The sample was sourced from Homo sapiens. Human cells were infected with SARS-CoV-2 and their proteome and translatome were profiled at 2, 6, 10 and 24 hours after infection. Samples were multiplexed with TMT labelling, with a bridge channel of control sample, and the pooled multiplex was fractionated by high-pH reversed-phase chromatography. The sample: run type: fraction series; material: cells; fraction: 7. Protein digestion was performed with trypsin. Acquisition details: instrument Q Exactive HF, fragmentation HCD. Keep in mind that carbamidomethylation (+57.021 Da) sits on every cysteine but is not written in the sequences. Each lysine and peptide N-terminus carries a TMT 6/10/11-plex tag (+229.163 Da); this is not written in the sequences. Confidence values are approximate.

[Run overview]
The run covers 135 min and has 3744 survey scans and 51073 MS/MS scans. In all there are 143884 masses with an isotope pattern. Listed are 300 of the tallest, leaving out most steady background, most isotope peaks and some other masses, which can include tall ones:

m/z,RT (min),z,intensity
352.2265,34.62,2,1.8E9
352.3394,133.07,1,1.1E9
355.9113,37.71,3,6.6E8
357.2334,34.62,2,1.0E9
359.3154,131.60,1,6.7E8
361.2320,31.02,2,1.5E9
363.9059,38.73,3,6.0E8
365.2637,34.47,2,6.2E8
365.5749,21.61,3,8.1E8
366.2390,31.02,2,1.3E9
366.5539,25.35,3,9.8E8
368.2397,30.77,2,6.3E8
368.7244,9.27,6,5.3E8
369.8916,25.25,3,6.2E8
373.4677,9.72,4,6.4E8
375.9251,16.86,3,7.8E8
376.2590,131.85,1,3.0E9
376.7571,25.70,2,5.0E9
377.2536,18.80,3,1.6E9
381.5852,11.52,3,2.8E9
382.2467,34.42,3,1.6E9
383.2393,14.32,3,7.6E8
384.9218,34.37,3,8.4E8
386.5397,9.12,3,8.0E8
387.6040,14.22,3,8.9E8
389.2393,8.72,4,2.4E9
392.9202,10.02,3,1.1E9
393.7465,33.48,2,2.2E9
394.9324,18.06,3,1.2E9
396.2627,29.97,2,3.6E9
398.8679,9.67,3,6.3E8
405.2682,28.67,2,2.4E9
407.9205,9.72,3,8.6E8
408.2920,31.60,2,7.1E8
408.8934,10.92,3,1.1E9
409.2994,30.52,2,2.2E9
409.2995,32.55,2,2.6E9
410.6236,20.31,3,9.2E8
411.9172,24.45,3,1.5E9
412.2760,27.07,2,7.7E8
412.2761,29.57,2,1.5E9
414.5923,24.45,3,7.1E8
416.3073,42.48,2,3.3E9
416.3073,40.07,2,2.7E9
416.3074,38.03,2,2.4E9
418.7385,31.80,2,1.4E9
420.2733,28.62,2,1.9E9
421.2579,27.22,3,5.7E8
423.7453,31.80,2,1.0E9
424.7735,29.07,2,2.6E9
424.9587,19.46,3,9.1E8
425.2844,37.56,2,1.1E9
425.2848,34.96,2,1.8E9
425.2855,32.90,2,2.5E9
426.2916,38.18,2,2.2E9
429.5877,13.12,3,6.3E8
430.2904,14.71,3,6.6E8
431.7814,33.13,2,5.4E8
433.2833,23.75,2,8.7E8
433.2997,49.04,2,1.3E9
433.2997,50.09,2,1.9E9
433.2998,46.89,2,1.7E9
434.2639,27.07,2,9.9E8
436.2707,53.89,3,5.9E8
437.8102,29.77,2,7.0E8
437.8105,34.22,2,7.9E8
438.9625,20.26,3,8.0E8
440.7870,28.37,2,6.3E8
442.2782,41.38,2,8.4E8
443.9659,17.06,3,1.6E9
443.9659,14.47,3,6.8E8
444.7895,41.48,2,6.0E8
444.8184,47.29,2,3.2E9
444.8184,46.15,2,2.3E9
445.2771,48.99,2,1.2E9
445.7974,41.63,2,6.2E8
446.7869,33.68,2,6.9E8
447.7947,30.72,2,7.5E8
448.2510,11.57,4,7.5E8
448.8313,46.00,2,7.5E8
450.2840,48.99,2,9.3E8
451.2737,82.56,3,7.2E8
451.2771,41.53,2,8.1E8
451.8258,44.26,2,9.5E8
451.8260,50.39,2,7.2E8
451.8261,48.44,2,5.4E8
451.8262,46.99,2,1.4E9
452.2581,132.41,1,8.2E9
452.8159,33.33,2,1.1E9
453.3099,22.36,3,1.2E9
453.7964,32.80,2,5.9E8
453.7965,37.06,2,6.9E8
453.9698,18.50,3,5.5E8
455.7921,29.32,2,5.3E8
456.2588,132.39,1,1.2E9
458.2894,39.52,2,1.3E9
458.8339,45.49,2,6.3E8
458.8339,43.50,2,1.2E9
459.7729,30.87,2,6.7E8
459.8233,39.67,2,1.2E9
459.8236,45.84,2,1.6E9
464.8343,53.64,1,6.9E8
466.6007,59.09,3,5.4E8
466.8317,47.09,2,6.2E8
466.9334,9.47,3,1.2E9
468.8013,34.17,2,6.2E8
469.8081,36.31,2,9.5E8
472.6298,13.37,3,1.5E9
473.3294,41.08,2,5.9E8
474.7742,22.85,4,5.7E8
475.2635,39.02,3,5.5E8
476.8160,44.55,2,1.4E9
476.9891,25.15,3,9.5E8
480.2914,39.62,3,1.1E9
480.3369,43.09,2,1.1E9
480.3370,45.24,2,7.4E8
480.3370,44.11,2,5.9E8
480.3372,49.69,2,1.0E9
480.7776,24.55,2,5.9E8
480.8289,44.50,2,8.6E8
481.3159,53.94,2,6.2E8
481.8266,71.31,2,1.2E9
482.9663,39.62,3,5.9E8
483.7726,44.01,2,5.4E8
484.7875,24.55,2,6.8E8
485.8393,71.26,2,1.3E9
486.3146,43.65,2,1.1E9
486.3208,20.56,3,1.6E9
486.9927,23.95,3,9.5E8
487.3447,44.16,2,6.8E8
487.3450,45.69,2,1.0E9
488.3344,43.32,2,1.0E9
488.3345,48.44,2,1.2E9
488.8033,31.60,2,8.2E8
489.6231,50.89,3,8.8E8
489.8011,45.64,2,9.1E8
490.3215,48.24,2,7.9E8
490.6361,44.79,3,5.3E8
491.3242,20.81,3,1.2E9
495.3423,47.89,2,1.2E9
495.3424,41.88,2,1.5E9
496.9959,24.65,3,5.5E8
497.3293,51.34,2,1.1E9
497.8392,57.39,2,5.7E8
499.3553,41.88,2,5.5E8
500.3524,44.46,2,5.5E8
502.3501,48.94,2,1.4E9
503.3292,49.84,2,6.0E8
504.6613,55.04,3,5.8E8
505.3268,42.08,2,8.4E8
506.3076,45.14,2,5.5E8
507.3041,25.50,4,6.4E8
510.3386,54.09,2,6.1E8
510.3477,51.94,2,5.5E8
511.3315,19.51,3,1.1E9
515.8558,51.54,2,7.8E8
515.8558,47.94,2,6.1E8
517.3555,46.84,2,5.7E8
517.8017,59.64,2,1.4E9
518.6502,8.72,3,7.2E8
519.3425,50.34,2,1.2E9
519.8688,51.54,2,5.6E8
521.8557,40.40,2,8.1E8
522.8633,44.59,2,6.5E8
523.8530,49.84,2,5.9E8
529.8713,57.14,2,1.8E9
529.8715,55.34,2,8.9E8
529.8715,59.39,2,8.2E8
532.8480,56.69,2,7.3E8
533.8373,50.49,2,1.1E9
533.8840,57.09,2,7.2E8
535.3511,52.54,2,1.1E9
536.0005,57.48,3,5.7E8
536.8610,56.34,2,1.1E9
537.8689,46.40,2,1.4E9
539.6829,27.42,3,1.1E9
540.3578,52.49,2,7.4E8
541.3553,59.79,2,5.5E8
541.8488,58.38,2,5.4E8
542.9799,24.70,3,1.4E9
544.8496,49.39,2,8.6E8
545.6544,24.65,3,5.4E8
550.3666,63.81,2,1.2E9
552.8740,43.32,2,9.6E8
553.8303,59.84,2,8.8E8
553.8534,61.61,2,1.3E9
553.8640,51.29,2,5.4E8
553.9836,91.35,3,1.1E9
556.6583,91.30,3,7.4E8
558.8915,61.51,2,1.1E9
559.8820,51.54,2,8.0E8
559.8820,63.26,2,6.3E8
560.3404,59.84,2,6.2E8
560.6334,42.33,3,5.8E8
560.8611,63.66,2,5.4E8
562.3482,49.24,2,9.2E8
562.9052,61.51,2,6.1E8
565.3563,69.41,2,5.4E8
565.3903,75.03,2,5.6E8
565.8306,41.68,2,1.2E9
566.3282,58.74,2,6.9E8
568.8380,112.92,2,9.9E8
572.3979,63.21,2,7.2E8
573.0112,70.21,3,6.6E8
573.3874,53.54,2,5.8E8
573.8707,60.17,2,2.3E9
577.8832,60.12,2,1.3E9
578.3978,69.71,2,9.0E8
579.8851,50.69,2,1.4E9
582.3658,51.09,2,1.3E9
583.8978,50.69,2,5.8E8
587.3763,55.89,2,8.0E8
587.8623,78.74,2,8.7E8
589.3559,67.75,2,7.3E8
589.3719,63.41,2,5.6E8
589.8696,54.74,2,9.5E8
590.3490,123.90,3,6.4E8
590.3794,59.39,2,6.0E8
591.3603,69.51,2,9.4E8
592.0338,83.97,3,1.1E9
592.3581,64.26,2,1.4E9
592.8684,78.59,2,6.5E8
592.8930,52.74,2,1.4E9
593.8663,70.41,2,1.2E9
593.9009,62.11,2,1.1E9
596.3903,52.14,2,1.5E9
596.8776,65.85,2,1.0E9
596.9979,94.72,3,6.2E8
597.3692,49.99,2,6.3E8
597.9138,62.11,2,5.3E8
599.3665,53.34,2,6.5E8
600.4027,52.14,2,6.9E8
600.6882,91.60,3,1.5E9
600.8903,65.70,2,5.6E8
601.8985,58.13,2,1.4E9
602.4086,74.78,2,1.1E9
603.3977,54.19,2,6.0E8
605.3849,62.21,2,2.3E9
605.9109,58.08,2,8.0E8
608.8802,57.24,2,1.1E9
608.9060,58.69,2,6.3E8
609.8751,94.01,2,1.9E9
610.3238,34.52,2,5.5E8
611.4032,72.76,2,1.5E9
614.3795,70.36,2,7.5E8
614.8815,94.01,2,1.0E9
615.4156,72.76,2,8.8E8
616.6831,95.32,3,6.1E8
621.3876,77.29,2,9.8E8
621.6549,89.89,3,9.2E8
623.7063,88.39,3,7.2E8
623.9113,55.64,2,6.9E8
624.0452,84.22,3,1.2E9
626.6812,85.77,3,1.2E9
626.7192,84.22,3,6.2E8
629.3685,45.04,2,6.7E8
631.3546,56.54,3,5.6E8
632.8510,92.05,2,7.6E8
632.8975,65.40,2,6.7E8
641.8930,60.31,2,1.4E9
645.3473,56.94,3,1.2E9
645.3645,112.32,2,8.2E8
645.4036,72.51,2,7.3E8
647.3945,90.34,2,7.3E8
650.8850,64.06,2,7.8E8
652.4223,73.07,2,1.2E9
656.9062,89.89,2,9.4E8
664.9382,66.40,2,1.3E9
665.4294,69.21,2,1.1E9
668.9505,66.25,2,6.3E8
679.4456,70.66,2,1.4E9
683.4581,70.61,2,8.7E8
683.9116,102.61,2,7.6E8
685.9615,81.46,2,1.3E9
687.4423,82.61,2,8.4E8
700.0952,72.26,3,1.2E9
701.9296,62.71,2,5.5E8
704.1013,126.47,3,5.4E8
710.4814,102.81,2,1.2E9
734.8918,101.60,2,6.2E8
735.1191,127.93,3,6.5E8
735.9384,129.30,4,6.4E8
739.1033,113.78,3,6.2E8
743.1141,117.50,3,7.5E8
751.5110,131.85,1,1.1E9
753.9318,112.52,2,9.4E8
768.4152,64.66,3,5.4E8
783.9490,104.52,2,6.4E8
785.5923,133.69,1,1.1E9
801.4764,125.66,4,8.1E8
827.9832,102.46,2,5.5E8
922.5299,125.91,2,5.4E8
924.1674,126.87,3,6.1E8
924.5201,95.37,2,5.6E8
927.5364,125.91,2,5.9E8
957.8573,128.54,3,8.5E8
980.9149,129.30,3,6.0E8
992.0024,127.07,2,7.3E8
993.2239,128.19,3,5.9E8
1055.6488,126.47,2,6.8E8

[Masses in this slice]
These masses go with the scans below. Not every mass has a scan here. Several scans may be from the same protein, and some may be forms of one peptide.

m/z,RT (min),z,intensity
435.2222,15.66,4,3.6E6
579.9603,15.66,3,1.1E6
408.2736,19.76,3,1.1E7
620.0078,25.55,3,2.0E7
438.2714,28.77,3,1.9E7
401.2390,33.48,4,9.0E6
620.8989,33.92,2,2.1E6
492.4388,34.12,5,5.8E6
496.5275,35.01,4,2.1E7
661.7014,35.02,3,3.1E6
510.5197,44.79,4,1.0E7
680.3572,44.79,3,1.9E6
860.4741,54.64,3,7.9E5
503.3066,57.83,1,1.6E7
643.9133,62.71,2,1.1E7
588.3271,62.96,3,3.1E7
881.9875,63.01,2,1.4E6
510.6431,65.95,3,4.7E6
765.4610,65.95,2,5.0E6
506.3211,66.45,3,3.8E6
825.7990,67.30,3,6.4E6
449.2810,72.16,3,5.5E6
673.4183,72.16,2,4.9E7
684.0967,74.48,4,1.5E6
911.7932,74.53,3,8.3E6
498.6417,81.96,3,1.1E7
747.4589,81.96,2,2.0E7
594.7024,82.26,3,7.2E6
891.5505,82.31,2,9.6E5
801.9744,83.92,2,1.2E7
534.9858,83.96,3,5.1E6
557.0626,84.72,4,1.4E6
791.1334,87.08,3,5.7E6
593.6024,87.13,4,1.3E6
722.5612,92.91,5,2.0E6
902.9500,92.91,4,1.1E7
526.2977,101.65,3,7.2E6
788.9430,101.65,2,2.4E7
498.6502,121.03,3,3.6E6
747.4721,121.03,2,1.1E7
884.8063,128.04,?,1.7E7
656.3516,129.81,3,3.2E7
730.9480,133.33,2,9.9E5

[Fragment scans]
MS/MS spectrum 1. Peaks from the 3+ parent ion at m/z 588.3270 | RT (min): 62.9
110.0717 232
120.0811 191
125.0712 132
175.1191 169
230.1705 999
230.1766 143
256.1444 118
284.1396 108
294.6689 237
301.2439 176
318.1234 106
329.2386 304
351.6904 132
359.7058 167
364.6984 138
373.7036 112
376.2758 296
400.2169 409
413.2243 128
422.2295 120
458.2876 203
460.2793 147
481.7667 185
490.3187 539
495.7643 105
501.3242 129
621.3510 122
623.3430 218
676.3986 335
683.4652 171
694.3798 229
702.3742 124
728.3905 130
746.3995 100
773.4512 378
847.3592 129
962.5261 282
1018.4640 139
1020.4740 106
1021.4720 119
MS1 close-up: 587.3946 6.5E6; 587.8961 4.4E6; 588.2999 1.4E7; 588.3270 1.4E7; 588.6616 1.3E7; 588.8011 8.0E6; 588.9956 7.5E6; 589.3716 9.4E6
Potential peptides:
- RSDGTPFPWNK, probability 99%
Assignments:
cleaved tag 230.1705
y2 490.3187
y4 773.4512
y3 676.3986
y1 376.2758
b3^2+ 294.6689
Imm-F 120.0811
b5-18^2+ 364.6984
b5-18 728.3905
b6-18^2+ 413.2243
b6^2+ 422.2295
b5^2+ 373.7036
b7^2+ 495.7643
b5 746.3995

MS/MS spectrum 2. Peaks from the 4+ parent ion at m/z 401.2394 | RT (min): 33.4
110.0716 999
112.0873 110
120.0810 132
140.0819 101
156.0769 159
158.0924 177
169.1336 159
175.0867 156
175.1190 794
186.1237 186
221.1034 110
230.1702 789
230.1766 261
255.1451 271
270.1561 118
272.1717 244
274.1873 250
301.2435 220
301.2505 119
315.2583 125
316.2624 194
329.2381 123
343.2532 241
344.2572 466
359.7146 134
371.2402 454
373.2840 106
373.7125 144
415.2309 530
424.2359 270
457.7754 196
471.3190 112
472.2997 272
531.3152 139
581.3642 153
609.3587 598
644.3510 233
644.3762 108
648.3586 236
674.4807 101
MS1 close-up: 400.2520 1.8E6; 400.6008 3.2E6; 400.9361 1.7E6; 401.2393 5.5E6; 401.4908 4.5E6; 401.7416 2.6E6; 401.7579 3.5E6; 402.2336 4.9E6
Potential peptides:
- IQ[Deamidated]HHTLLASPVR, probability 98%
Assignments:
Imm-H 110.0716
y1 175.1190
cleaved tag 230.1702
b3 609.3587
b5-18^2+ 415.2309
y3 371.2402
b2 472.2997
b5^2+ 424.2359
y2 274.1873
b1 343.2532
y3^2+ 186.1237
y1-17 158.0924
a3 581.3642
b4^2+ 373.7125
a1 315.2583
Imm-R-17 112.0873

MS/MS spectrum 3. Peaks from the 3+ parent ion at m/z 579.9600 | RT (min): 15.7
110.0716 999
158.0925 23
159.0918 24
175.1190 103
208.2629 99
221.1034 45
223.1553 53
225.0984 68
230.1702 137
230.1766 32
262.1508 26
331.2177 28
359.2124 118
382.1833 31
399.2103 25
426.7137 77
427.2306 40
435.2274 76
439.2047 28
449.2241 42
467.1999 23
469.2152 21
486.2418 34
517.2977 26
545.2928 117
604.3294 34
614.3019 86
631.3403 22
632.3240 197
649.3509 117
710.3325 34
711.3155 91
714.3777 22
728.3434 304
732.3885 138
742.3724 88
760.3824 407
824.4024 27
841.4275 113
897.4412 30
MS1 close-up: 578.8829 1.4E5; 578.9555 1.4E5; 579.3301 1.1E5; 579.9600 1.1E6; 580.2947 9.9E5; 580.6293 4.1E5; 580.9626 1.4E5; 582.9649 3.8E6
Potential peptides:
- EWSQHINGASHSR, probability 99%
Assignments:
Imm-H 110.0716
b4 760.3824
y7 728.3434
b3 632.3240
a4 732.3885
cleaved tag 230.1702
b1 359.2124
b2 545.2928
y8 841.4275
y1 175.1190
y7-17 711.3155
b4-18 742.3724
y6 614.3019
internal SH 225.0984
b5^2+ 449.2241
y7-18 710.3325
y4 486.2418
a3 604.3294
y3-17 382.1833
b5 897.4412
a1 331.2177
y8-17 824.4024
y2 262.1508
a2 517.2977
y3 399.2103
Imm-W 159.0918
y1-17 158.0925
y4-17 469.2152

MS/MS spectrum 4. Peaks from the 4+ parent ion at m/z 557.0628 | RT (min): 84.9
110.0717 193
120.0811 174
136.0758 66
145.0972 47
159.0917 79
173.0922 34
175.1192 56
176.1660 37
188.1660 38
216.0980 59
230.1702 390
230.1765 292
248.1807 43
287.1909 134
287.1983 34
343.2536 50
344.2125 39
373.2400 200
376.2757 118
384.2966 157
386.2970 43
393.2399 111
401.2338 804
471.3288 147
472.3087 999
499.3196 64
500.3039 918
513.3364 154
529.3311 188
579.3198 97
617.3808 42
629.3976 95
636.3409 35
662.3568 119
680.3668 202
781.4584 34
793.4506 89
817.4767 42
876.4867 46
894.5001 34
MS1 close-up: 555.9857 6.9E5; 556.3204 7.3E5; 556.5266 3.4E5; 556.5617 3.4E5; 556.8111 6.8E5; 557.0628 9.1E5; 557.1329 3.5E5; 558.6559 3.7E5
Potential peptides: no reliable match

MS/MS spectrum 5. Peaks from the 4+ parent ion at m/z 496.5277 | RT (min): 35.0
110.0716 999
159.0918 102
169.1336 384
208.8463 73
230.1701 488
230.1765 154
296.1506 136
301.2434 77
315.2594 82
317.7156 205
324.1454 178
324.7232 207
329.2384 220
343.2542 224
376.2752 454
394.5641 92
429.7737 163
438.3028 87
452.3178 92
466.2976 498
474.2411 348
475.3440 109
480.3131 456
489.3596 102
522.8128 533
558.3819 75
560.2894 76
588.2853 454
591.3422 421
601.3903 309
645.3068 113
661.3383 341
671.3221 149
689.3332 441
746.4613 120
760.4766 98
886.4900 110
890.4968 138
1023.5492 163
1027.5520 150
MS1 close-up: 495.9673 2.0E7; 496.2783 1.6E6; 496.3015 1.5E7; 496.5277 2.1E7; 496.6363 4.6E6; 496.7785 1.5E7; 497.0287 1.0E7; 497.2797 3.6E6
Potential peptides:
- EDNTIHWTRPQK, probability 99%
Assignments:
Imm-H 110.0716
y6^2+ 522.8128
cleaved tag 230.1701
b3 588.2853
y1 376.2752
b4 689.3332
y7^2+ 591.3422
b2 474.2411
a4 661.3383
y3 601.3903
internal HW 324.1454
y5^2+ 429.7737
b4-18 671.3221
internal HW-28 296.1506
Imm-W 159.0918
y7^3+ 394.5641
a3 560.2894

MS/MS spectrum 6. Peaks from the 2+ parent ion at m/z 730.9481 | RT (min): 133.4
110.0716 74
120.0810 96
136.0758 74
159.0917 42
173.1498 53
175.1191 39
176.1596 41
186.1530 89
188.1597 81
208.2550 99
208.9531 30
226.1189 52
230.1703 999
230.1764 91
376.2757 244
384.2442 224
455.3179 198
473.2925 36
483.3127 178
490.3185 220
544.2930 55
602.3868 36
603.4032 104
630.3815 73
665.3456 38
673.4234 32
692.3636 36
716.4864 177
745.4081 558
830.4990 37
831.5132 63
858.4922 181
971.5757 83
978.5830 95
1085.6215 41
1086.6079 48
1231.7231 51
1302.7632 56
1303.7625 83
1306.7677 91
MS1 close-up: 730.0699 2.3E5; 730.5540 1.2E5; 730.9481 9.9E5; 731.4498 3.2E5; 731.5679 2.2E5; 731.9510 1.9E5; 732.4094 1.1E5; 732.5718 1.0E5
Potential peptides:
- PGVFDLINK, probability 99%
Assignments:
cleaved tag 230.1703
b5 745.4081
y1 376.2757
b2 384.2442
y2 490.3185
a3 455.3179
b6 858.4922
b3 483.3127
y4 716.4864
y3 603.4032
Imm-F 120.0810
y6 978.5830
b7 971.5757
b4 630.3815
y5 831.5132
b8 1085.6215
a6 830.4990
y2-17 473.2925
a4 602.3868

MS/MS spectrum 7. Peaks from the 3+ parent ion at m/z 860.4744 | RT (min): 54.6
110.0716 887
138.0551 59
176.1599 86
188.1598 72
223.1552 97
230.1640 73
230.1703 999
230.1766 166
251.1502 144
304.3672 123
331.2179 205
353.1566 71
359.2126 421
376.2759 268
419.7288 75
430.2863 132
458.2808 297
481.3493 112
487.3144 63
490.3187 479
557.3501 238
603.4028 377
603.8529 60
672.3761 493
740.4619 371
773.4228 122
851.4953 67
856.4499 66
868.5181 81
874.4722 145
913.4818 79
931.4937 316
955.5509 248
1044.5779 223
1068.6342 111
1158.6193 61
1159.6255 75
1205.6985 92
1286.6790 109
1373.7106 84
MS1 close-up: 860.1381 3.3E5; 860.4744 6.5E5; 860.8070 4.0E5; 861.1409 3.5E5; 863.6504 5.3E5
Potential peptides:
- EVVDTTGLNQSHLSQHLNK as its M+1 isotope, probability 99%
Assignments:
cleaved tag 230.1703
Imm-H 110.0716
b4 672.3761
y2 490.3187
b1 359.2126
y3 603.4028
y4 740.4619
b7 931.4937
b2 458.2808
y1 376.2759
y6 955.5509
b3 557.3501
b8 1044.5779
a1 331.2179
b6 874.4722
internal HL 251.1502
a2 430.2863
b5 773.4228
y7 1068.6342
b10 1286.6790
internal HL-28 223.1552
y8 1205.6985
b11 1373.7106
y5 868.5181
b7-18 913.4818
b9 iso1 1159.6255
internal QSH 353.1566
y5-17 851.4953
b9 1158.6193

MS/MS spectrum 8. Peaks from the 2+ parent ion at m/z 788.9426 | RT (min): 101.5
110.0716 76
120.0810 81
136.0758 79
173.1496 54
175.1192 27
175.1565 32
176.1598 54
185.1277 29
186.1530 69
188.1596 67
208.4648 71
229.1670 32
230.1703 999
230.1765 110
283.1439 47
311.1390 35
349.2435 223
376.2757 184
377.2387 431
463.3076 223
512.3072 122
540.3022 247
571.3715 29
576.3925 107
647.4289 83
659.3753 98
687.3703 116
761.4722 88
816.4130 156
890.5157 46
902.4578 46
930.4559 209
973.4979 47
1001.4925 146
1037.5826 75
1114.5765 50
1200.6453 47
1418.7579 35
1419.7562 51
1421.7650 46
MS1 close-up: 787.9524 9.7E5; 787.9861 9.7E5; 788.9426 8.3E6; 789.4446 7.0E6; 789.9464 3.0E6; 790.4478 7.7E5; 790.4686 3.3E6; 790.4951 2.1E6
Potential peptides:
- FYFENALSK, probability 99%
Assignments:
cleaved tag 230.1703
b1 377.2387
b2 540.3022
a1 349.2435
y2 463.3076
b5 930.4559
y1 376.2757
b4 816.4130
b6 1001.4925
a2 512.3072
b3 687.3703
y3 576.3925
a3 659.3753
y5 761.4722
y4 647.4289
Imm-F 120.0810
Imm-Y 136.0758
y7 1037.5826
b7 1114.5765
internal YF-28 283.1439
a6 973.4979
y8 1200.6453
y6 890.5157
a5 902.4578
internal YF 311.1390
internal AL 185.1277

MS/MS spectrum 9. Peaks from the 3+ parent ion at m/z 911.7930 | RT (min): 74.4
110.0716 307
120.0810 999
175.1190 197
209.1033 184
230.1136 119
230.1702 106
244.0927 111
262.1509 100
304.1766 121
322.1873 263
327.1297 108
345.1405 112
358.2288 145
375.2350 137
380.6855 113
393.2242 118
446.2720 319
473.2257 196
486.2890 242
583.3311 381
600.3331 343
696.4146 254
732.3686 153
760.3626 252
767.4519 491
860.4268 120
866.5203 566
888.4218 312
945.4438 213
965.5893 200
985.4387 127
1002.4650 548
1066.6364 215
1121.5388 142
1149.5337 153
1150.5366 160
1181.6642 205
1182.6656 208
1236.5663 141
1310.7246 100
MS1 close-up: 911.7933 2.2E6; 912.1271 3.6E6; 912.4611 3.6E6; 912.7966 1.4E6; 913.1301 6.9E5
Potential peptides:
- QQNCQGGFSSTQDTVVALHALSR, probability 99%
Assignments:
Imm-F 120.0810
y8 866.5203
b7 1002.4650
y7 767.4519
y5 583.3311
b3 600.3331
y4 446.2720
b5 888.4218
Imm-H 110.0716
internal ALH 322.1873
y6 696.4146
b4 760.3626
b2 486.2890
y10 1066.6364
b6 945.4438
y11 iso1 1182.6656
y11 1181.6642
y9 965.5893
y1 175.1190
internal HA 209.1033
b8 iso1 1150.5366
a4 732.3686
b8 1149.5337
b1 358.2288
a8 1121.5388
b9 1236.5663
y3 375.2350
b7-17 985.4387
a5 860.4268
internal TQ 230.1136
internal ALHA 393.2242
internal TQD 345.1405
internal QD 244.0927
internal TQD-18 327.1297
cleaved tag 230.1702
y2 262.1509

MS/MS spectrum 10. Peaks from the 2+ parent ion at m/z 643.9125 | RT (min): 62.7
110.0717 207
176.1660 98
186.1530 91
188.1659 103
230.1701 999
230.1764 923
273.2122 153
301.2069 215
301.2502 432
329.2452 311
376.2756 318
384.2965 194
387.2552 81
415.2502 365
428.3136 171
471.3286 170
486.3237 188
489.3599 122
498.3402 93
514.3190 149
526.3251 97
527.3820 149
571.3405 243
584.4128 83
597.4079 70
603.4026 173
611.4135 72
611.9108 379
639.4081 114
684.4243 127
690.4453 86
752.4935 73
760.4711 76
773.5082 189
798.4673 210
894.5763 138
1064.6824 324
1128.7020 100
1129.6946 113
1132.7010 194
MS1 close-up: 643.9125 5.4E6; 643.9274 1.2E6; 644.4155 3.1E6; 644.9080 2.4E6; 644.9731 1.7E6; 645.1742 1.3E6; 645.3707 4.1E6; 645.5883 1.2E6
Potential peptides:
- ANVGLNLK, probability 99%
Assignments:
cleaved tag 230.1701
b2 415.2502
y1 376.2756
b4 571.3405
b1 301.2069
b6 798.4673
y5 773.5082
a3 486.3237
y3 603.4026
a1 273.2122
b3 514.3190
b5 684.4243
y2 489.3599
y5^2+ 387.2552

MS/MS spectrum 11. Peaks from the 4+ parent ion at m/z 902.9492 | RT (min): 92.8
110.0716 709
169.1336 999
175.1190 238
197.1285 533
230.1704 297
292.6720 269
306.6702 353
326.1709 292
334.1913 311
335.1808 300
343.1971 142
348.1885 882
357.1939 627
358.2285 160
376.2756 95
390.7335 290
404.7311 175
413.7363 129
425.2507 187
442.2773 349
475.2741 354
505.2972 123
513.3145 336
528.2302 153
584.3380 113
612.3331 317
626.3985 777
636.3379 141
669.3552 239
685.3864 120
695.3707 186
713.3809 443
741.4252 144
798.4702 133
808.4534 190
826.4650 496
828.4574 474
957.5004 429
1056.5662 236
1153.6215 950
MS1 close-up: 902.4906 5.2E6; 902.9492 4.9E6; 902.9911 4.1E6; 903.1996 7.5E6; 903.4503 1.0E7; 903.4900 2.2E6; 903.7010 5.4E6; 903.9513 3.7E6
Potential peptides:
- SGTHTLPVEQGDMQGHFSMSVPVESDIAPVAR, probability 90%
Assignments:
internal PV-28 169.1336
y11 1153.6215
b5-18^2+ 348.1885
y6 626.3985
Imm-H 110.0716
b5^2+ 357.1939
internal PV 197.1285
b6 826.4650
y8 828.4574
b5 713.3809
y9 957.5004
b3 475.2741
b4^2+ 306.6702
y4 442.2773
y5 513.3145
b4 612.3331
cleaved tag 230.1704
internal PVE 326.1709
y1 175.1190
y10 1056.5662
b6-18 808.4534
y4-17 425.2507
b5-18 695.3707
b6-18^2+ 404.7311
internal PVESD 528.2302
y7 741.4252
a6 798.4702
b6^2+ 413.7363
a5 685.3864
a4 584.3380

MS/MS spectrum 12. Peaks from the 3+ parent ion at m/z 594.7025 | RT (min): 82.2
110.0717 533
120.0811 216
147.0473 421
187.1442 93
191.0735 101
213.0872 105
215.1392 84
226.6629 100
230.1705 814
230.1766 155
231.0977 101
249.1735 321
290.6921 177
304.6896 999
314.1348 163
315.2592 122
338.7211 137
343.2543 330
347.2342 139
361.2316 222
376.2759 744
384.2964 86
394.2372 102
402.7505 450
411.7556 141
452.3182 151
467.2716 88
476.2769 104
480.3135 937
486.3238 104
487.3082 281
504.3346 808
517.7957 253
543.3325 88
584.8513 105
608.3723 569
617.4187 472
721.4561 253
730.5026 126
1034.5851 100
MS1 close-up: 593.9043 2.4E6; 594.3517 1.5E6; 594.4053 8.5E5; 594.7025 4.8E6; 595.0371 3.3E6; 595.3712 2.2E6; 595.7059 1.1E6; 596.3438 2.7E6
Potential peptides:
- LHQLTETLIQK, probability 99%
Assignments:
b3^2+ 304.6896
b2 480.3135
cleaved tag 230.1705
y2 504.3346
y1 376.2759
b3 608.3723
Imm-H 110.0717
y3 617.4187
b5-18^2+ 402.7505
b1 343.2543
y2-17 487.3082
b4 721.4561
b7-18^2+ 517.7957
b4^2+ 361.2316
a2 452.3182
b5^2+ 411.7556
y4 730.5026
a1 315.2592
internal TE-18 213.0872
b6^2+ 476.2769
y2-18 486.3238
internal TE 231.0977
b7-18 1034.5851
internal LT-28 187.1442
b6-18^2+ 467.2716
internal LT 215.1392

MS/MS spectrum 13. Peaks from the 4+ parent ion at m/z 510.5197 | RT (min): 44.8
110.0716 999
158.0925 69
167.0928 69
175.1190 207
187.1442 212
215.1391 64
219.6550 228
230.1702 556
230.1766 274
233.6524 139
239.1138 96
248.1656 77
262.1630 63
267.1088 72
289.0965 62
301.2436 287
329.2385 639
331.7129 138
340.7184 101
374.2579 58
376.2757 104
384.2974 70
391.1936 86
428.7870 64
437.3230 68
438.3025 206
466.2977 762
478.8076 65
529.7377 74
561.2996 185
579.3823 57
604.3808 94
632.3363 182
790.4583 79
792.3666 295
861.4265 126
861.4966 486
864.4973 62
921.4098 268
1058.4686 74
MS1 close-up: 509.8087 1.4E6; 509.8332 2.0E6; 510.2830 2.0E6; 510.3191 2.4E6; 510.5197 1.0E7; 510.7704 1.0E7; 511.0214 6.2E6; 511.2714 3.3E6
Potential peptides:
- VHITLSTHECAGLSER, probability 99%
Assignments:
Imm-H 110.0716
b2 466.2977
b1 329.2385
cleaved tag 230.1702
y7 792.3666
a1 301.2436
y8 921.4098
internal IT-28 187.1442
y1 175.1190
a2 438.3025
y5 561.2996
y6 632.3363
b2^2+ 233.6524
b4-18^2+ 331.7129
b4^2+ 340.7184
internal TH 239.1138
y3 391.1936
y9^2+ 529.7377
y9 1058.4686
internal HE 267.1088
y1-17 158.0925
internal IT 215.1391
internal CAG 289.0965
b3 579.3823

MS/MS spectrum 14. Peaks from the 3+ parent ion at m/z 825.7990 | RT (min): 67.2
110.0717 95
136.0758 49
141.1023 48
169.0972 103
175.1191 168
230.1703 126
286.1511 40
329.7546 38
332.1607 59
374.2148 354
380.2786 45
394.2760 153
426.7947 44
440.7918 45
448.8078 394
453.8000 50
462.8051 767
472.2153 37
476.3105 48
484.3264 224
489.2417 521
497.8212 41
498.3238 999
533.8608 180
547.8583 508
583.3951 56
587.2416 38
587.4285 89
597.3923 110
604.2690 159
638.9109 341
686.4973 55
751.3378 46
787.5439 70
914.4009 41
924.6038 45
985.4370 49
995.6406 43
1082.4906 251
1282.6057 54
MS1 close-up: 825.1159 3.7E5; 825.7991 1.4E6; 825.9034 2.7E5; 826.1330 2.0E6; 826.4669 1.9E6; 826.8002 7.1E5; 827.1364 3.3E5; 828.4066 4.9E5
Potential peptides: none found

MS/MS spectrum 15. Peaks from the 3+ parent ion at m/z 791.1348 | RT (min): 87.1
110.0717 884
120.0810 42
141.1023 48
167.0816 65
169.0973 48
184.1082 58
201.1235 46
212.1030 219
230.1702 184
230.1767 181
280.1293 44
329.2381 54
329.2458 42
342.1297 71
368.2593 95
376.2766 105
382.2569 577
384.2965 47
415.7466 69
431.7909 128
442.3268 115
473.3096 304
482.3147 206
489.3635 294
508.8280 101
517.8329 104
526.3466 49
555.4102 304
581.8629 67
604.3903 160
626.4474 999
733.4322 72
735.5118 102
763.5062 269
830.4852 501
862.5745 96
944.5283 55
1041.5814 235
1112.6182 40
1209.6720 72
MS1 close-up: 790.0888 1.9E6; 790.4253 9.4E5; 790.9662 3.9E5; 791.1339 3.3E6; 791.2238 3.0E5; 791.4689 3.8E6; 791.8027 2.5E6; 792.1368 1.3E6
Potential peptides:
- VILAHVTAQPAPNPEDLK, probability 99%
Assignments:
b4 626.4474
Imm-H 110.0717
b5^2+ 382.2569
y5 830.4852
b7-18^2+ 473.3096
b3 555.4102
y2 489.3635
b5 763.5062
y7 1041.5814
internal PN 212.1030
b7^2+ 482.3147
cleaved tag 230.1702
y3 604.3903
b6^2+ 431.7909
b2 442.3268
y1 376.2766
b8^2+ 517.8329
a5 735.5118
b8-18^2+ 508.8280
b6 862.5745
y4 733.4322
y9 1209.6720
internal PED 342.1297
y5^2+ 415.7466
b9^2+ 581.8629
internal PN-28 184.1082
y6 944.5283
b1 329.2381
internal PA-28 141.1023
internal PA 169.0973
internal VT 201.1235
y8 1112.6182

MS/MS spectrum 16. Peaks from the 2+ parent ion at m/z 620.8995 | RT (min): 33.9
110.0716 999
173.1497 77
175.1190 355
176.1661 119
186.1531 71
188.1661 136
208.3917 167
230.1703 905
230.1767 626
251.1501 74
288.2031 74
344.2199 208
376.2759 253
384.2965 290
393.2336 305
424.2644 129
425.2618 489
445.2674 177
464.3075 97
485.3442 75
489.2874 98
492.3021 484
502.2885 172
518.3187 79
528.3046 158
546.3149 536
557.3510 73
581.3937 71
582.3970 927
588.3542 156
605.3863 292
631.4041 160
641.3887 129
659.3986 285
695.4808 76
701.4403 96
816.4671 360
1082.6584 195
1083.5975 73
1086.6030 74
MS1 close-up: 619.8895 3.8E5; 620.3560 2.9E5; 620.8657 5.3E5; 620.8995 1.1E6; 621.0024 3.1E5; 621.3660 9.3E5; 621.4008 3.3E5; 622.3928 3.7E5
Potential peptides: not identified

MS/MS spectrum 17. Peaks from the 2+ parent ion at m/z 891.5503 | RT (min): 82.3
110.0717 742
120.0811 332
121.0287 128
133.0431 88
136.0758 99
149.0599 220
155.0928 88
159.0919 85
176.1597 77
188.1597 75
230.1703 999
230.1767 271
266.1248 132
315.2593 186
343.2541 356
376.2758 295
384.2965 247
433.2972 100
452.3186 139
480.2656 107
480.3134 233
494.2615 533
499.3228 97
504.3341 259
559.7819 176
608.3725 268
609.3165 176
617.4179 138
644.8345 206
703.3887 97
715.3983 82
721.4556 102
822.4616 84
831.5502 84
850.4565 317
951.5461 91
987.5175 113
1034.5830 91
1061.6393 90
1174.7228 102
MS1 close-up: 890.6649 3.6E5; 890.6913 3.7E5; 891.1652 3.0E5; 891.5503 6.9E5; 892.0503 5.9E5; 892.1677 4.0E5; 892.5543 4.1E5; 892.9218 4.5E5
The same neutral mass as scan 12, in a different charge state and at about the same time. Shared peaks include that scan's b1, b2, b3, b4, y1, y2 and y3.
Potential peptides:
- LHQLTETLIQK, probability 99%
Assignments:
cleaved tag 230.1703
Imm-H 110.0717
b1 343.2541
y1 376.2758
b3 608.3725
y2 504.3341
b2 480.3134
a1 315.2593
a2 452.3186
y3 617.4179
y8 1174.7228
b4 721.4556
b7-18 1034.5830
b6 951.5461
y7 1061.6393
y5 831.5502

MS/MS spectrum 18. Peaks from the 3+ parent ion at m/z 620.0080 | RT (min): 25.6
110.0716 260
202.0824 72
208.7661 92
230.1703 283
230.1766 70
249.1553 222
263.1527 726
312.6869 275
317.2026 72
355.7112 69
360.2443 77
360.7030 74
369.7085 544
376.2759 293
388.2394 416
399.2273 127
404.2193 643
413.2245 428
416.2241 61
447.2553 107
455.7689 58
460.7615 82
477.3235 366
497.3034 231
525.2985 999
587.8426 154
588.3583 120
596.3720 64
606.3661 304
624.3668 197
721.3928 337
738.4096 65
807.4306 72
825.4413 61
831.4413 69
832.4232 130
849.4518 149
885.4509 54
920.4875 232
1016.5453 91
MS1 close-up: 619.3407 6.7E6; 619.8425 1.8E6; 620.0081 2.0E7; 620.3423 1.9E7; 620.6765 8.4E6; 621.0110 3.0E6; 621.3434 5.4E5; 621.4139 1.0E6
Potential peptides:
- SAHVNSLAQDETK, probability 99%
Assignments:
b3 525.2985
b3^2+ 263.1527
b6-18^2+ 404.2193
b5^2+ 369.7085
b6^2+ 413.2245
b2 388.2394
y2 477.3235
y4 721.3928
y3 606.3661
y1 376.2759
cleaved tag 230.1703
b4^2+ 312.6869
Imm-H 110.0716
y6 920.4875
a3 497.3034
b4 624.3668
y5 849.4518
y5-17 832.4232
y3-18 588.3583
y7-17 1016.5453
b7-18^2+ 460.7615
a2 360.2443
b5-18^2+ 360.7030
internal NS 202.0824
b6-18 807.4306
b1 317.2026
y5-18 831.4413
b5 738.4096
a4 596.3720
b6 825.4413
y5-18^2+ 416.2241

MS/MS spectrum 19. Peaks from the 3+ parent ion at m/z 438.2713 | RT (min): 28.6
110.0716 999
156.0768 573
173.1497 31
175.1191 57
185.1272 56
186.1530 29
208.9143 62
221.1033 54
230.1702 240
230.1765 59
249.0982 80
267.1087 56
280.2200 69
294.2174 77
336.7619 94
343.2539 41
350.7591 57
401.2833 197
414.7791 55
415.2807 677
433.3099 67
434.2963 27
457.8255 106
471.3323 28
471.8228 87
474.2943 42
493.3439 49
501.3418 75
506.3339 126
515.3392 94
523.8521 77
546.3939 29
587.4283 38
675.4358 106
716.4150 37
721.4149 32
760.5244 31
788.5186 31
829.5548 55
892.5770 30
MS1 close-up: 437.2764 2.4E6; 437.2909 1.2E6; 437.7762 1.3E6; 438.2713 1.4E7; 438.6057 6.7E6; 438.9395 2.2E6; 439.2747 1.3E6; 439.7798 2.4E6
Potential peptides:
- KIEISQH, probability 98%
Assignments:
Imm-H 110.0716
b3^2+ 415.2807
y1 156.0768
cleaved tag 230.1702
b5-18^2+ 506.3339
b5^2+ 515.3392
b4^2+ 471.8228
b1^2+ 294.2174
b2^2+ 350.7591
y2-17 267.1087
b3 829.5548
b1 587.4283

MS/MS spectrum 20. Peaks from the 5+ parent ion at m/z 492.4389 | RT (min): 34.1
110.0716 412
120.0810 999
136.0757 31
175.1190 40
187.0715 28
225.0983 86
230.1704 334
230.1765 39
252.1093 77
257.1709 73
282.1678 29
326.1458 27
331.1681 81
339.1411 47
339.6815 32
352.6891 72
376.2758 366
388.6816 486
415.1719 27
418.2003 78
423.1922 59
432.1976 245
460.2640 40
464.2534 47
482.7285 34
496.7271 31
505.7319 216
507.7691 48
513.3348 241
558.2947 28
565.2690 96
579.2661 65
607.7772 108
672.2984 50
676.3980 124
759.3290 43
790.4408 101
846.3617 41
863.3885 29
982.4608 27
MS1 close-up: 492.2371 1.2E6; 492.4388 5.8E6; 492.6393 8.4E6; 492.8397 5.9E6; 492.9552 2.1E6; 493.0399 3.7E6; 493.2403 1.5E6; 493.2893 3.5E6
Potential peptides:
- CRDDSFFGETSHNYHK, probability 99%
Assignments:
Imm-F 120.0810
b4^2+ 388.6816
Imm-H 110.0716
y1 376.2758
cleaved tag 230.1704
b5^2+ 432.1976
y2 513.3348
b6^2+ 505.7319
y3 676.3980
b8^2+ 607.7772
y4 790.4408
internal SH 225.0983
b3^2+ 331.1681
internal HN 252.1093
y2^2+ 257.1709
b7^2+ 579.2661
b5-18^2+ 423.1922
b9^2+ 672.2984
y6^2+ 507.7691
internal SHN 339.1411
y5^2+ 464.2534
b4-17 759.3290
b5-17 846.3617
b6-18^2+ 496.7271
Imm-Y 136.0757
b5 863.3885
y7^2+ 558.2947
internal GE 187.0715
internal TSH 326.1458
internal HNY 415.1719

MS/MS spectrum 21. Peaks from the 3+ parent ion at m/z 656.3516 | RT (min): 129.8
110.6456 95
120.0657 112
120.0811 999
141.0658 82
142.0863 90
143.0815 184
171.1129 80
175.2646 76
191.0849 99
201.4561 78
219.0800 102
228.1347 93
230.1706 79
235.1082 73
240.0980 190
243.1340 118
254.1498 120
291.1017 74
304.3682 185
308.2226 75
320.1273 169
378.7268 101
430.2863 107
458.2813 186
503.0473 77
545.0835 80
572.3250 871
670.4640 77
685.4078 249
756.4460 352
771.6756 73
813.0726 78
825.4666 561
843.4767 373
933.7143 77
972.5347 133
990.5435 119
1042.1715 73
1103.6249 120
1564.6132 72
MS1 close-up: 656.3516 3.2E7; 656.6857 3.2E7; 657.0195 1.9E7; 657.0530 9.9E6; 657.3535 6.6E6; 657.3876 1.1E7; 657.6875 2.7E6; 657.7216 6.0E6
Potential peptides:
- DINLASFIEQVAVSMT, probability 99%
Assignments:
Imm-F 120.0811
b3 572.3250
b6-18 825.4666
b6 843.4767
b5 756.4460
b4 685.4078
b2 458.2813
y3-18 320.1273
b7-18 972.5347
b8 1103.6249
b7 990.5435
internal IE 243.1340
y1 120.0657
a2 430.2863
internal SM 219.0800
internal SM-28 191.0849
internal IN 228.1347
internal VA 171.1129
cleaved tag 230.1706
internal SF 235.1082

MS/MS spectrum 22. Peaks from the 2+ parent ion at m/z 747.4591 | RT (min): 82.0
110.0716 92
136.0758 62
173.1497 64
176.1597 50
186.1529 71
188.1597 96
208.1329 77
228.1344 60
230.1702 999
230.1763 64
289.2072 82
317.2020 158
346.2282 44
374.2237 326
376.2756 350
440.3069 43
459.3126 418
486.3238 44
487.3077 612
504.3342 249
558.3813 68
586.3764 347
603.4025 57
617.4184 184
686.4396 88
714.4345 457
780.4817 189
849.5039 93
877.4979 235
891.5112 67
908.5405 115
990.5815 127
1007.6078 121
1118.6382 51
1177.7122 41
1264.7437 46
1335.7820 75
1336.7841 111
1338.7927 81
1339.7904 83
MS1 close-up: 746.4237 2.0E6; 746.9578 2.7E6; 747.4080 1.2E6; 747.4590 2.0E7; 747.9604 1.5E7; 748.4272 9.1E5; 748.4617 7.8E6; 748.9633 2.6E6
Potential peptides:
- SGIVQYLQK, probability 99%
Assignments:
cleaved tag 230.1702
b3 487.3077
b5 714.4345
a3 459.3126
y1 376.2756
b4 586.3764
b2 374.2237
y2 504.3342
b6 877.4979
y4 780.4817
y3 617.4184
b1 317.2020
b7 990.5815
y6 1007.6078
y5 908.5405
a6 849.5039
a5 686.4396
a1 289.2072
a4 558.3813
y5-17 891.5112
Imm-Y 136.0758
internal VQ 228.1344
b8 1118.6382
a2 346.2282
y2-18 486.3238
y8 1177.7122

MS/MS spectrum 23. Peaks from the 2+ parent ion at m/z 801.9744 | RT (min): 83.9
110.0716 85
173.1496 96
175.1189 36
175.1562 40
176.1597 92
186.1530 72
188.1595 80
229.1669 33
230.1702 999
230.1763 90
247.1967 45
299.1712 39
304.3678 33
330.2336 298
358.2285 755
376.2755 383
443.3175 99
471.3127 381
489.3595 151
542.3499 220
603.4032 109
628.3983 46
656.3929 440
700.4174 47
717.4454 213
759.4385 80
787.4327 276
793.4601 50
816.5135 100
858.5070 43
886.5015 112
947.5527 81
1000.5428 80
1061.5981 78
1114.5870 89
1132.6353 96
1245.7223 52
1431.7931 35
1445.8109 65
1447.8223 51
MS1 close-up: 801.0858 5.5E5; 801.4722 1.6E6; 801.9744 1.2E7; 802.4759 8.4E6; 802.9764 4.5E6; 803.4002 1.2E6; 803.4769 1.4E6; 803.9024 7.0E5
Potential peptides:
- QLANMVNNLK, probability 99%
Assignments:
cleaved tag 230.1702
b1 358.2285
b4 656.3929
y1 376.2755
b2 471.3127
a1 330.2336
b5 787.4327
b3 542.3499
y4 717.4454
y2 489.3595
b6 886.5015
y3 603.4032
y5 816.5135
a2 443.3175
y8 1132.6353
b8 1114.5870
y6 947.5527
a5 759.4385
b7 1000.5428
y7 1061.5981
y9 1245.7223
precursor-17^2+ 793.4601
y4-17 700.4174
a4 628.3983
a6 858.5070
internal LAN 299.1712

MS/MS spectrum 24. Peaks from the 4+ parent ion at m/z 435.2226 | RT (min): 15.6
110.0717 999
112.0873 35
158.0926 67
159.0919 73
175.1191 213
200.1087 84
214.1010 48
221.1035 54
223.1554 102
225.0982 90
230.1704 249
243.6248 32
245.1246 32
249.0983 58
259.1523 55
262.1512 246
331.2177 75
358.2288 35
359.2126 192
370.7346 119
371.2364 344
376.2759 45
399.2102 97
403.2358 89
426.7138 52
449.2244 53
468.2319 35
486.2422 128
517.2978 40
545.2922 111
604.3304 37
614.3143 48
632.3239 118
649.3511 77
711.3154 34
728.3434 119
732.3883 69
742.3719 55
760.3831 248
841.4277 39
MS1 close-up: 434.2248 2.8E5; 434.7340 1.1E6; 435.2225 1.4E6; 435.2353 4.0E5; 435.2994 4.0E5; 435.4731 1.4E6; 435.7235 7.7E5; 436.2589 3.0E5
The same neutral mass as scan 3, at another charge and at about the same time. Shared peaks include scan 3's b4, b5^2+, y1, y2, y3, y4, y7 and y8.
Potential peptides:
- EWSQHINGASHSR, probability 99%
Assignments:
Imm-H 110.0717
cleaved tag 230.1704
b4 760.3831
y2 262.1512
y1 175.1191
b1 359.2126
y4 486.2422
y7 728.3434
b3 632.3239
b2 545.2922
y3 399.2102
internal SH 225.0982
y3^2+ 200.1087
a1 331.2177
Imm-W 159.0919
a4 732.3883
y1-17 158.0926
b4-18 742.3719
b5^2+ 449.2244
b3-18 614.3143
a2 517.2978
y8 841.4277
a3 604.3304
y4-18 468.2319
Imm-R-17 112.0873
y7-17 711.3154
y2-17 245.1246
y4^2+ 243.6248

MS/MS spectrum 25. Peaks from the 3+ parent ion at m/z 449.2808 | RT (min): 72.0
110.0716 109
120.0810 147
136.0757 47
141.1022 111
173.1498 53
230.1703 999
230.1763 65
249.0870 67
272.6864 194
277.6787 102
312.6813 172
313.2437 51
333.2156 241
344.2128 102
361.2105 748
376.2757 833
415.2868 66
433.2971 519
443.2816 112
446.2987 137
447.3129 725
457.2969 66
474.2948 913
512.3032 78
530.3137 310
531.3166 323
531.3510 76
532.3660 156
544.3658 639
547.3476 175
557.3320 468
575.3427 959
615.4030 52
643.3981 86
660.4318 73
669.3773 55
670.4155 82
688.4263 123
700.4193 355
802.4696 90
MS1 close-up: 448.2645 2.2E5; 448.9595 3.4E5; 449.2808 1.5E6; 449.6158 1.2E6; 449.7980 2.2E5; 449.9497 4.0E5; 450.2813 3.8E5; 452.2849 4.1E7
Potential peptides:
- MLTINPAK, probability 99%
Assignments:
cleaved tag 230.1703
b3 575.3427
b2 474.2948
y1 376.2757
b1 361.2105
y2 447.3129
y3 544.3658
b3-18 557.3320
a1 333.2156
y3^2+ 272.6864
a3 547.3476
a2 446.2987
b4 688.4263
precursor-18^3+ 443.2816
b5 802.4696
b4-18 670.4155
a4 660.4318
Probably co-isolated: NVSIGIVGK (3+), giving y2 433.2971, b3 530.3137, y3 532.3660, b4 643.3981, b5 700.4193

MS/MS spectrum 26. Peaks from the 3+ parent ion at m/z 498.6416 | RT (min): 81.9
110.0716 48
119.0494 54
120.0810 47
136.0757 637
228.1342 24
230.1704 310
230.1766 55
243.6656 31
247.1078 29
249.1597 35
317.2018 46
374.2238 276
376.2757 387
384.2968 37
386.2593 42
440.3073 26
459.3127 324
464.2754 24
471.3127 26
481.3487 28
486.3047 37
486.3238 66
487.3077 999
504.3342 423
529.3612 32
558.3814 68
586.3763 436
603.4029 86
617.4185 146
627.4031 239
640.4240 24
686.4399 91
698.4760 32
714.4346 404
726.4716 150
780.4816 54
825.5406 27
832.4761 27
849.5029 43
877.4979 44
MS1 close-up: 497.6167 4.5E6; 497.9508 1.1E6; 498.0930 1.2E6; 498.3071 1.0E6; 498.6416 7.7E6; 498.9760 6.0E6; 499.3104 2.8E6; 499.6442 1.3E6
Same neutral mass as scan 22, at another charge and at about the same time. Shared peaks include that scan's b3, b4, b5, b6, y1, y2, y3 and y4.
Potential peptides:
- SGIVQYLQK, probability 99%
Assignments:
b3 487.3077
Imm-Y 136.0757
b4 586.3763
y2 504.3342
b5 714.4346
y1 376.2757
a3 459.3127
cleaved tag 230.1704
b2 374.2238
y3 617.4185
a5 686.4399
a4 558.3814
y2-18 486.3238
y4 780.4816
b1 317.2018
b6 877.4979
a6 849.5029
internal VQ 228.1342

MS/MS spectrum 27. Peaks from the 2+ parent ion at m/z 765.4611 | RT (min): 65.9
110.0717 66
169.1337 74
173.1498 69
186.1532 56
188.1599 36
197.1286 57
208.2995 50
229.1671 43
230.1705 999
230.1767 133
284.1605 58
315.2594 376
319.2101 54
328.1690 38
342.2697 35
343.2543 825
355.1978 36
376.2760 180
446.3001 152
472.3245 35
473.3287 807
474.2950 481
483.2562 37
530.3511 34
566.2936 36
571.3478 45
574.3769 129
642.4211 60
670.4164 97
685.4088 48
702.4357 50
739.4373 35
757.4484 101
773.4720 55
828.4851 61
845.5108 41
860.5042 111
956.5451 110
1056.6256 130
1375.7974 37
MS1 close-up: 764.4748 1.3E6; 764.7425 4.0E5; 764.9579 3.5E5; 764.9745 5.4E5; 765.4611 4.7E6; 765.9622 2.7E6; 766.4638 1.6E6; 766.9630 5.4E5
Potential peptides:
- LMPVSAQTPK, probability 99%
Assignments:
cleaved tag 230.1705
b1 343.2543
y2 473.3287
b2 474.2950
a1 315.2594
y1 376.2760
a2 446.3001
y8 1056.6256
y3 574.3769
y6 860.5042
b7 956.5451
b5 757.4484
b4 670.4164
internal PV-28 169.1337
b6 828.4851
a4 642.4211
internal PVS 284.1605
internal PV 197.1286
y5 773.4720
y4 702.4357
y4-17 685.4088
b3 571.3478
internal MPV 328.1690
internal PVSAQ 483.2562
internal PVSA 355.1978
b5-18 739.4373

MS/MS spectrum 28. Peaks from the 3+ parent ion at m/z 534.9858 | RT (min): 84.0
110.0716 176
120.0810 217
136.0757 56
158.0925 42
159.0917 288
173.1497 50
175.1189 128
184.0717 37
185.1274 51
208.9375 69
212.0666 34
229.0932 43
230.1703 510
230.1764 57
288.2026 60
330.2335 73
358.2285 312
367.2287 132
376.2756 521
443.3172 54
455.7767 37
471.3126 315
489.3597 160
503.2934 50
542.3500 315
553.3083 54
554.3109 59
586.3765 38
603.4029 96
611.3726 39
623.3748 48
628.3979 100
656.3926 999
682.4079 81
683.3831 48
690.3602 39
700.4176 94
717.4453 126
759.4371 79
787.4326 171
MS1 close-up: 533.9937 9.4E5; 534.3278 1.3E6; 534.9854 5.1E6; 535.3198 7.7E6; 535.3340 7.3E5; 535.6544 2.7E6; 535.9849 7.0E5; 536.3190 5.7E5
The same neutral mass as scan 23, at another charge and at about the same time. Shared peaks include scan 23's b2, b3, b4, b5, y1, y2, y3 and y4.
Potential peptides:
- QLANMVNNLK, probability 99%
Assignments:
b4 656.3926
y1 376.2756
cleaved tag 230.1703
b3 542.3500
b2 471.3126
b1 358.2285
b5 787.4326
y2 489.3597
y4 717.4453
a4 628.3979
y3 603.4029
y4-17 700.4176
a5 759.4371
a1 330.2335
a2 443.3172
internal LA 185.1274
internal NN 229.0932
y3-17 586.3765

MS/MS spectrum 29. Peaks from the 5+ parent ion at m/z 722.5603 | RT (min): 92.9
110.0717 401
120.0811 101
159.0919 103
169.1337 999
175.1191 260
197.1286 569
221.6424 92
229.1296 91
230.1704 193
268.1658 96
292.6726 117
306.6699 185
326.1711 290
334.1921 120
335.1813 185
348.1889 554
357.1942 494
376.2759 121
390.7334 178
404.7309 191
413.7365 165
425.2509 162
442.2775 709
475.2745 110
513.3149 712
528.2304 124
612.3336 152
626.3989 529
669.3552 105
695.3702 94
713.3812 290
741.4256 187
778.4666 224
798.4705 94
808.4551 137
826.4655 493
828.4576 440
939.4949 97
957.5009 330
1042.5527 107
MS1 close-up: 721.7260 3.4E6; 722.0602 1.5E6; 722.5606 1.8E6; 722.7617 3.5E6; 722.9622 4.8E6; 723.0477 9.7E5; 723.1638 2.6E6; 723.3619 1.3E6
The same neutral mass as scan 11, in a different charge state and at about the same time. Recurring here: that scan's b6^2+, y1, y4, y5, y6, y7, y8 and y9.
Potential peptides:
- SGTHTLPVEQGDMQGHFSMSVPVESDIAPVAR, probability 90%
Assignments:
internal PV-28 169.1337
y5 513.3149
y4 442.2775
internal PV 197.1286
b5-18^2+ 348.1889
y6 626.3989
b5^2+ 357.1942
b6 826.4655
y8 828.4576
Imm-H 110.0717
y9 957.5009
internal PVE 326.1711
b5 713.3812
y1 175.1191
cleaved tag 230.1704
b6-18^2+ 404.7309
y7 741.4256
b4^2+ 306.6699
b6^2+ 413.7365
y4-17 425.2509
b4 612.3336
b6-18 808.4551
internal PVESD 528.2304
b3 475.2745
Imm-F 120.0811
y9-18 939.4949
internal APV 268.1658
b5-18 695.3702
a6 798.4705
y4^2+ 221.6424
y2-17 229.1296

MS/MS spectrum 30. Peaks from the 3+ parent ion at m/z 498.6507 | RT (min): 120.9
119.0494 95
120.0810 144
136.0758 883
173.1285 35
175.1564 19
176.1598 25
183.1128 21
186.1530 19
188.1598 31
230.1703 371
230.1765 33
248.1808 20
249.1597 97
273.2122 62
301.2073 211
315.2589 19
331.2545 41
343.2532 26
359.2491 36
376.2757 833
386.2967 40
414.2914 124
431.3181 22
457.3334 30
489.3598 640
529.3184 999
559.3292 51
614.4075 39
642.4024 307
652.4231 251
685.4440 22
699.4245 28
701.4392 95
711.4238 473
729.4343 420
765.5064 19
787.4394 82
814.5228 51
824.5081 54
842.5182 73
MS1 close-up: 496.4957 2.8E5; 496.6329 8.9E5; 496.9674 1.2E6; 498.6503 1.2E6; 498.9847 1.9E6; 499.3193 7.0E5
Potential peptides:
- ALDLSLYLK, probability 99%
Assignments:
b3 529.3184
Imm-Y 136.0758
y1 376.2757
y2 489.3598
b5-18 711.4238
b5 729.4343
cleaved tag 230.1703
b4 642.4024
y3 652.4231
b1 301.2073
b2 414.2914
a5 701.4392
b6 842.5182
a1 273.2122
b6-18 824.5081
a6 814.5228
a2 386.2967
a4 614.4075
y1-17 359.2491
y4 765.5064

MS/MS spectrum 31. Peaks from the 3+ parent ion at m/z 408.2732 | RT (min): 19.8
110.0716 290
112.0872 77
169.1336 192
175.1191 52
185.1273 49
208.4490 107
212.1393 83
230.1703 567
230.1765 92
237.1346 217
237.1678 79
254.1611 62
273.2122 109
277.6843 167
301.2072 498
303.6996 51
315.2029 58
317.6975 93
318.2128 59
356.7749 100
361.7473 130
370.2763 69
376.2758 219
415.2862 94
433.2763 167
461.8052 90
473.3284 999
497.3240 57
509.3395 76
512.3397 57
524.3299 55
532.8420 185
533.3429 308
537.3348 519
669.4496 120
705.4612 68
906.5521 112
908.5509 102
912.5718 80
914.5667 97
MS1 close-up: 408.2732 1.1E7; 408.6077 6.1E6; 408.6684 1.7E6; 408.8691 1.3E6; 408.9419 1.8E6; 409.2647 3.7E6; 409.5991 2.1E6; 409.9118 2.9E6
Potential peptides:
- APRPVPK, probability 25%
- LGPPRPK, probability 10%
Assignments for the leading candidate:
y2 473.3284
cleaved tag 230.1703
b3-17 537.3348
b1 301.2072
y1 376.2758
b3^2+ 277.6843
y4 669.4496
a1 273.2122
b4-17^2+ 317.6975
y6^2+ 461.8052
y2^2+ 237.1678
Imm-R-17 112.0872
internal PR 254.1611

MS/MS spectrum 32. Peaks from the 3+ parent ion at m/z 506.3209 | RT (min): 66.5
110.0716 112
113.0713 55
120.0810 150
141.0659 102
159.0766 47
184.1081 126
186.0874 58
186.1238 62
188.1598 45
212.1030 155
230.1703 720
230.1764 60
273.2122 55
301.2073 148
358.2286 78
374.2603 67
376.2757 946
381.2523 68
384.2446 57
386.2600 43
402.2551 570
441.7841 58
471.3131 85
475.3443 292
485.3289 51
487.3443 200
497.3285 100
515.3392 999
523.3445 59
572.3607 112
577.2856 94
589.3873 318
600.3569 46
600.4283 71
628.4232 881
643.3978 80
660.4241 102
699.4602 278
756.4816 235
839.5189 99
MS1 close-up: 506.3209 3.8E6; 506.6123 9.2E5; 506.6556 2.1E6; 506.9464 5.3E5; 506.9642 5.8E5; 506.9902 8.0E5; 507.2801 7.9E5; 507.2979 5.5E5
Potential peptides:
- ATILAGTANVK, probability 99%
Assignments:
b3 515.3392
y1 376.2757
b4 628.4232
cleaved tag 230.1703
b2 402.2551
y3 589.3873
y2 475.3443
b5 699.4602
b6 756.4816
a3 487.3443
b1 301.2073
y3-17 572.3607
internal GT-18 141.0659
y4 660.4241
b3-18 497.3285
b7-18 839.5189
y4-17 643.3978
a4 600.4283
a2 374.2603
internal AN 186.0874
b2-18 384.2446
a1 273.2122
internal GT 159.0766

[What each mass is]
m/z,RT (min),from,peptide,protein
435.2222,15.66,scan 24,EWSQHINGASHSR,MATR3
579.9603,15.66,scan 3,EWSQHINGASHSR,MATR3
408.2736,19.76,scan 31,APRPVPK (only a guess),-
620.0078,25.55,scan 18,SAHVNSLAQDETK,GOLGA4
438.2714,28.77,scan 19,KIEISQH,RPL37A
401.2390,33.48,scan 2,IQ[Deamidated]HHTLLASPVR,"A2M of Bos taurus, a contaminant"
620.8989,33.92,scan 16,unlabelled,-
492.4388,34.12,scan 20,CRDDSFFGETSHNYHK,MATR3
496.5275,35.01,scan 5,EDNTIHWTRPQK,"A2M of Bos taurus, a contaminant"
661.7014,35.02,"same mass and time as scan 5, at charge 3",EDNTIHWTRPQK,"A2M of Bos taurus, a contaminant"
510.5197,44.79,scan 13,VHITLSTHECAGLSER,PCBD1
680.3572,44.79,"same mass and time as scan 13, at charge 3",VHITLSTHECAGLSER,PCBD1
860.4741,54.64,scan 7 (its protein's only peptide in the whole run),EVVDTTGLNQSHLSQHLNK as its M+1 isotope,HNF1A (rests on one peptide)
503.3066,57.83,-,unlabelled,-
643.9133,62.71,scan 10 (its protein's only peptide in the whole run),ANVGLNLK,XRN1 (rests on one peptide)
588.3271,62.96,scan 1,RSDGTPFPWNK,ERAP1
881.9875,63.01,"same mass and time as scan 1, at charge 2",RSDGTPFPWNK,ERAP1
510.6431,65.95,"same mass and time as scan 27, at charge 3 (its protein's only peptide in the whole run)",LMPVSAQTPK,MPHOSPH8 (rests on one peptide)
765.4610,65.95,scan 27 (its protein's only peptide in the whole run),LMPVSAQTPK,MPHOSPH8 (rests on one peptide)
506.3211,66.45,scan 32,ATILAGTANVK,GOLGA5
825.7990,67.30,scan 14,unlabelled,-
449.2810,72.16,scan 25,MLTINPAK,CAMK2D (or a close relative)
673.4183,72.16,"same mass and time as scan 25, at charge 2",MLTINPAK,CAMK2D (or a close relative)
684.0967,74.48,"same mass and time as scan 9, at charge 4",QQNCQGGFSSTQDTVVALHALSR,"A2M of Bos taurus, a contaminant"
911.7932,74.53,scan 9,QQNCQGGFSSTQDTVVALHALSR,"A2M of Bos taurus, a contaminant"
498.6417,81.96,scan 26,SGIVQYLQK,ERAP1
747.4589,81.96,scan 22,SGIVQYLQK,ERAP1
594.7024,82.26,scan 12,LHQLTETLIQK,GOLGA5
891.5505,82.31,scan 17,LHQLTETLIQK,GOLGA5
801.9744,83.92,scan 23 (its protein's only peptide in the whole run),QLANMVNNLK,TRIM21 (rests on one peptide)
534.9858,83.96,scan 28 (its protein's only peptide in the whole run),QLANMVNNLK,TRIM21 (rests on one peptide)
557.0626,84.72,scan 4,unlabelled,-
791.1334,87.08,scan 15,VILAHVTAQPAPNPEDLK,"A2M of Bos taurus, a contaminant"
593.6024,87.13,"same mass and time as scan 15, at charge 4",VILAHVTAQPAPNPEDLK,"A2M of Bos taurus, a contaminant"
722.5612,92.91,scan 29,SGTHTLPVEQGDMQGHFSMSVPVESDIAPVAR,"A2M of Bos taurus, a contaminant"
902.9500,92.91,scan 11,SGTHTLPVEQGDMQGHFSMSVPVESDIAPVAR,"A2M of Bos taurus, a contaminant"
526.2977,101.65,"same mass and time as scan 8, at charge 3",FYFENALSK,CAMK2D
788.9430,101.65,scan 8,FYFENALSK,CAMK2D
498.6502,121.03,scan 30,ALDLSLYLK,ERAP1
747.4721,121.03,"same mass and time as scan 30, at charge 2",ALDLSLYLK,ERAP1
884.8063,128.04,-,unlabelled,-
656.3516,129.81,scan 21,DINLASFIEQVAVSMT,PCBD1
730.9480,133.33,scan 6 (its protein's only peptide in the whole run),PGVFDLINK,ECI2 (rests on one peptide)

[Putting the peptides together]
- Scans 1, 22, 26 and 30: 3 peptides of Endoplasmic reticulum aminopeptidase 1 (ERAP1, Q9NZ08). These scans cover residues 41-51, 459-467 and 657-665 of its 941 residues.
- Scans 2, 5, 9, 11, 15 and 29: 5 peptides of Alpha-2-macroglobulin (A2M, Q7SIH1, Bos taurus), a common contaminant. These scans cover residues 508-539, 699-710, 1214-1225, 1249-1266 and 1278-1300 of its 1510 residues.
- Scans 3, 20 and 24: 2 peptides of Matrin-3 (MATR3, P43243). These scans cover residues 230-245 and 305-317 of its 847 residues.
- Scans 8 and 25: 2 peptides of Calcium/calmodulin-dependent protein kinase type II subunit delta (CAMK2D, Q13557). These scans cover residues 252-259 and 397-405 of its 499 residues. 1 of the peptides could also come from a close relative.
- Scans 12, 17 and 32: 2 peptides of Golgin subfamily A member 5 (GOLGA5, Q8TBA6). These scans cover residues 75-85 and 591-601 of its 731 residues.
- Scans 13 and 21: 2 peptides of Pterin-4-alpha-carbinolamine dehydratase (PCBD1, P61457). These scans cover residues 73-104 of its 104 residues.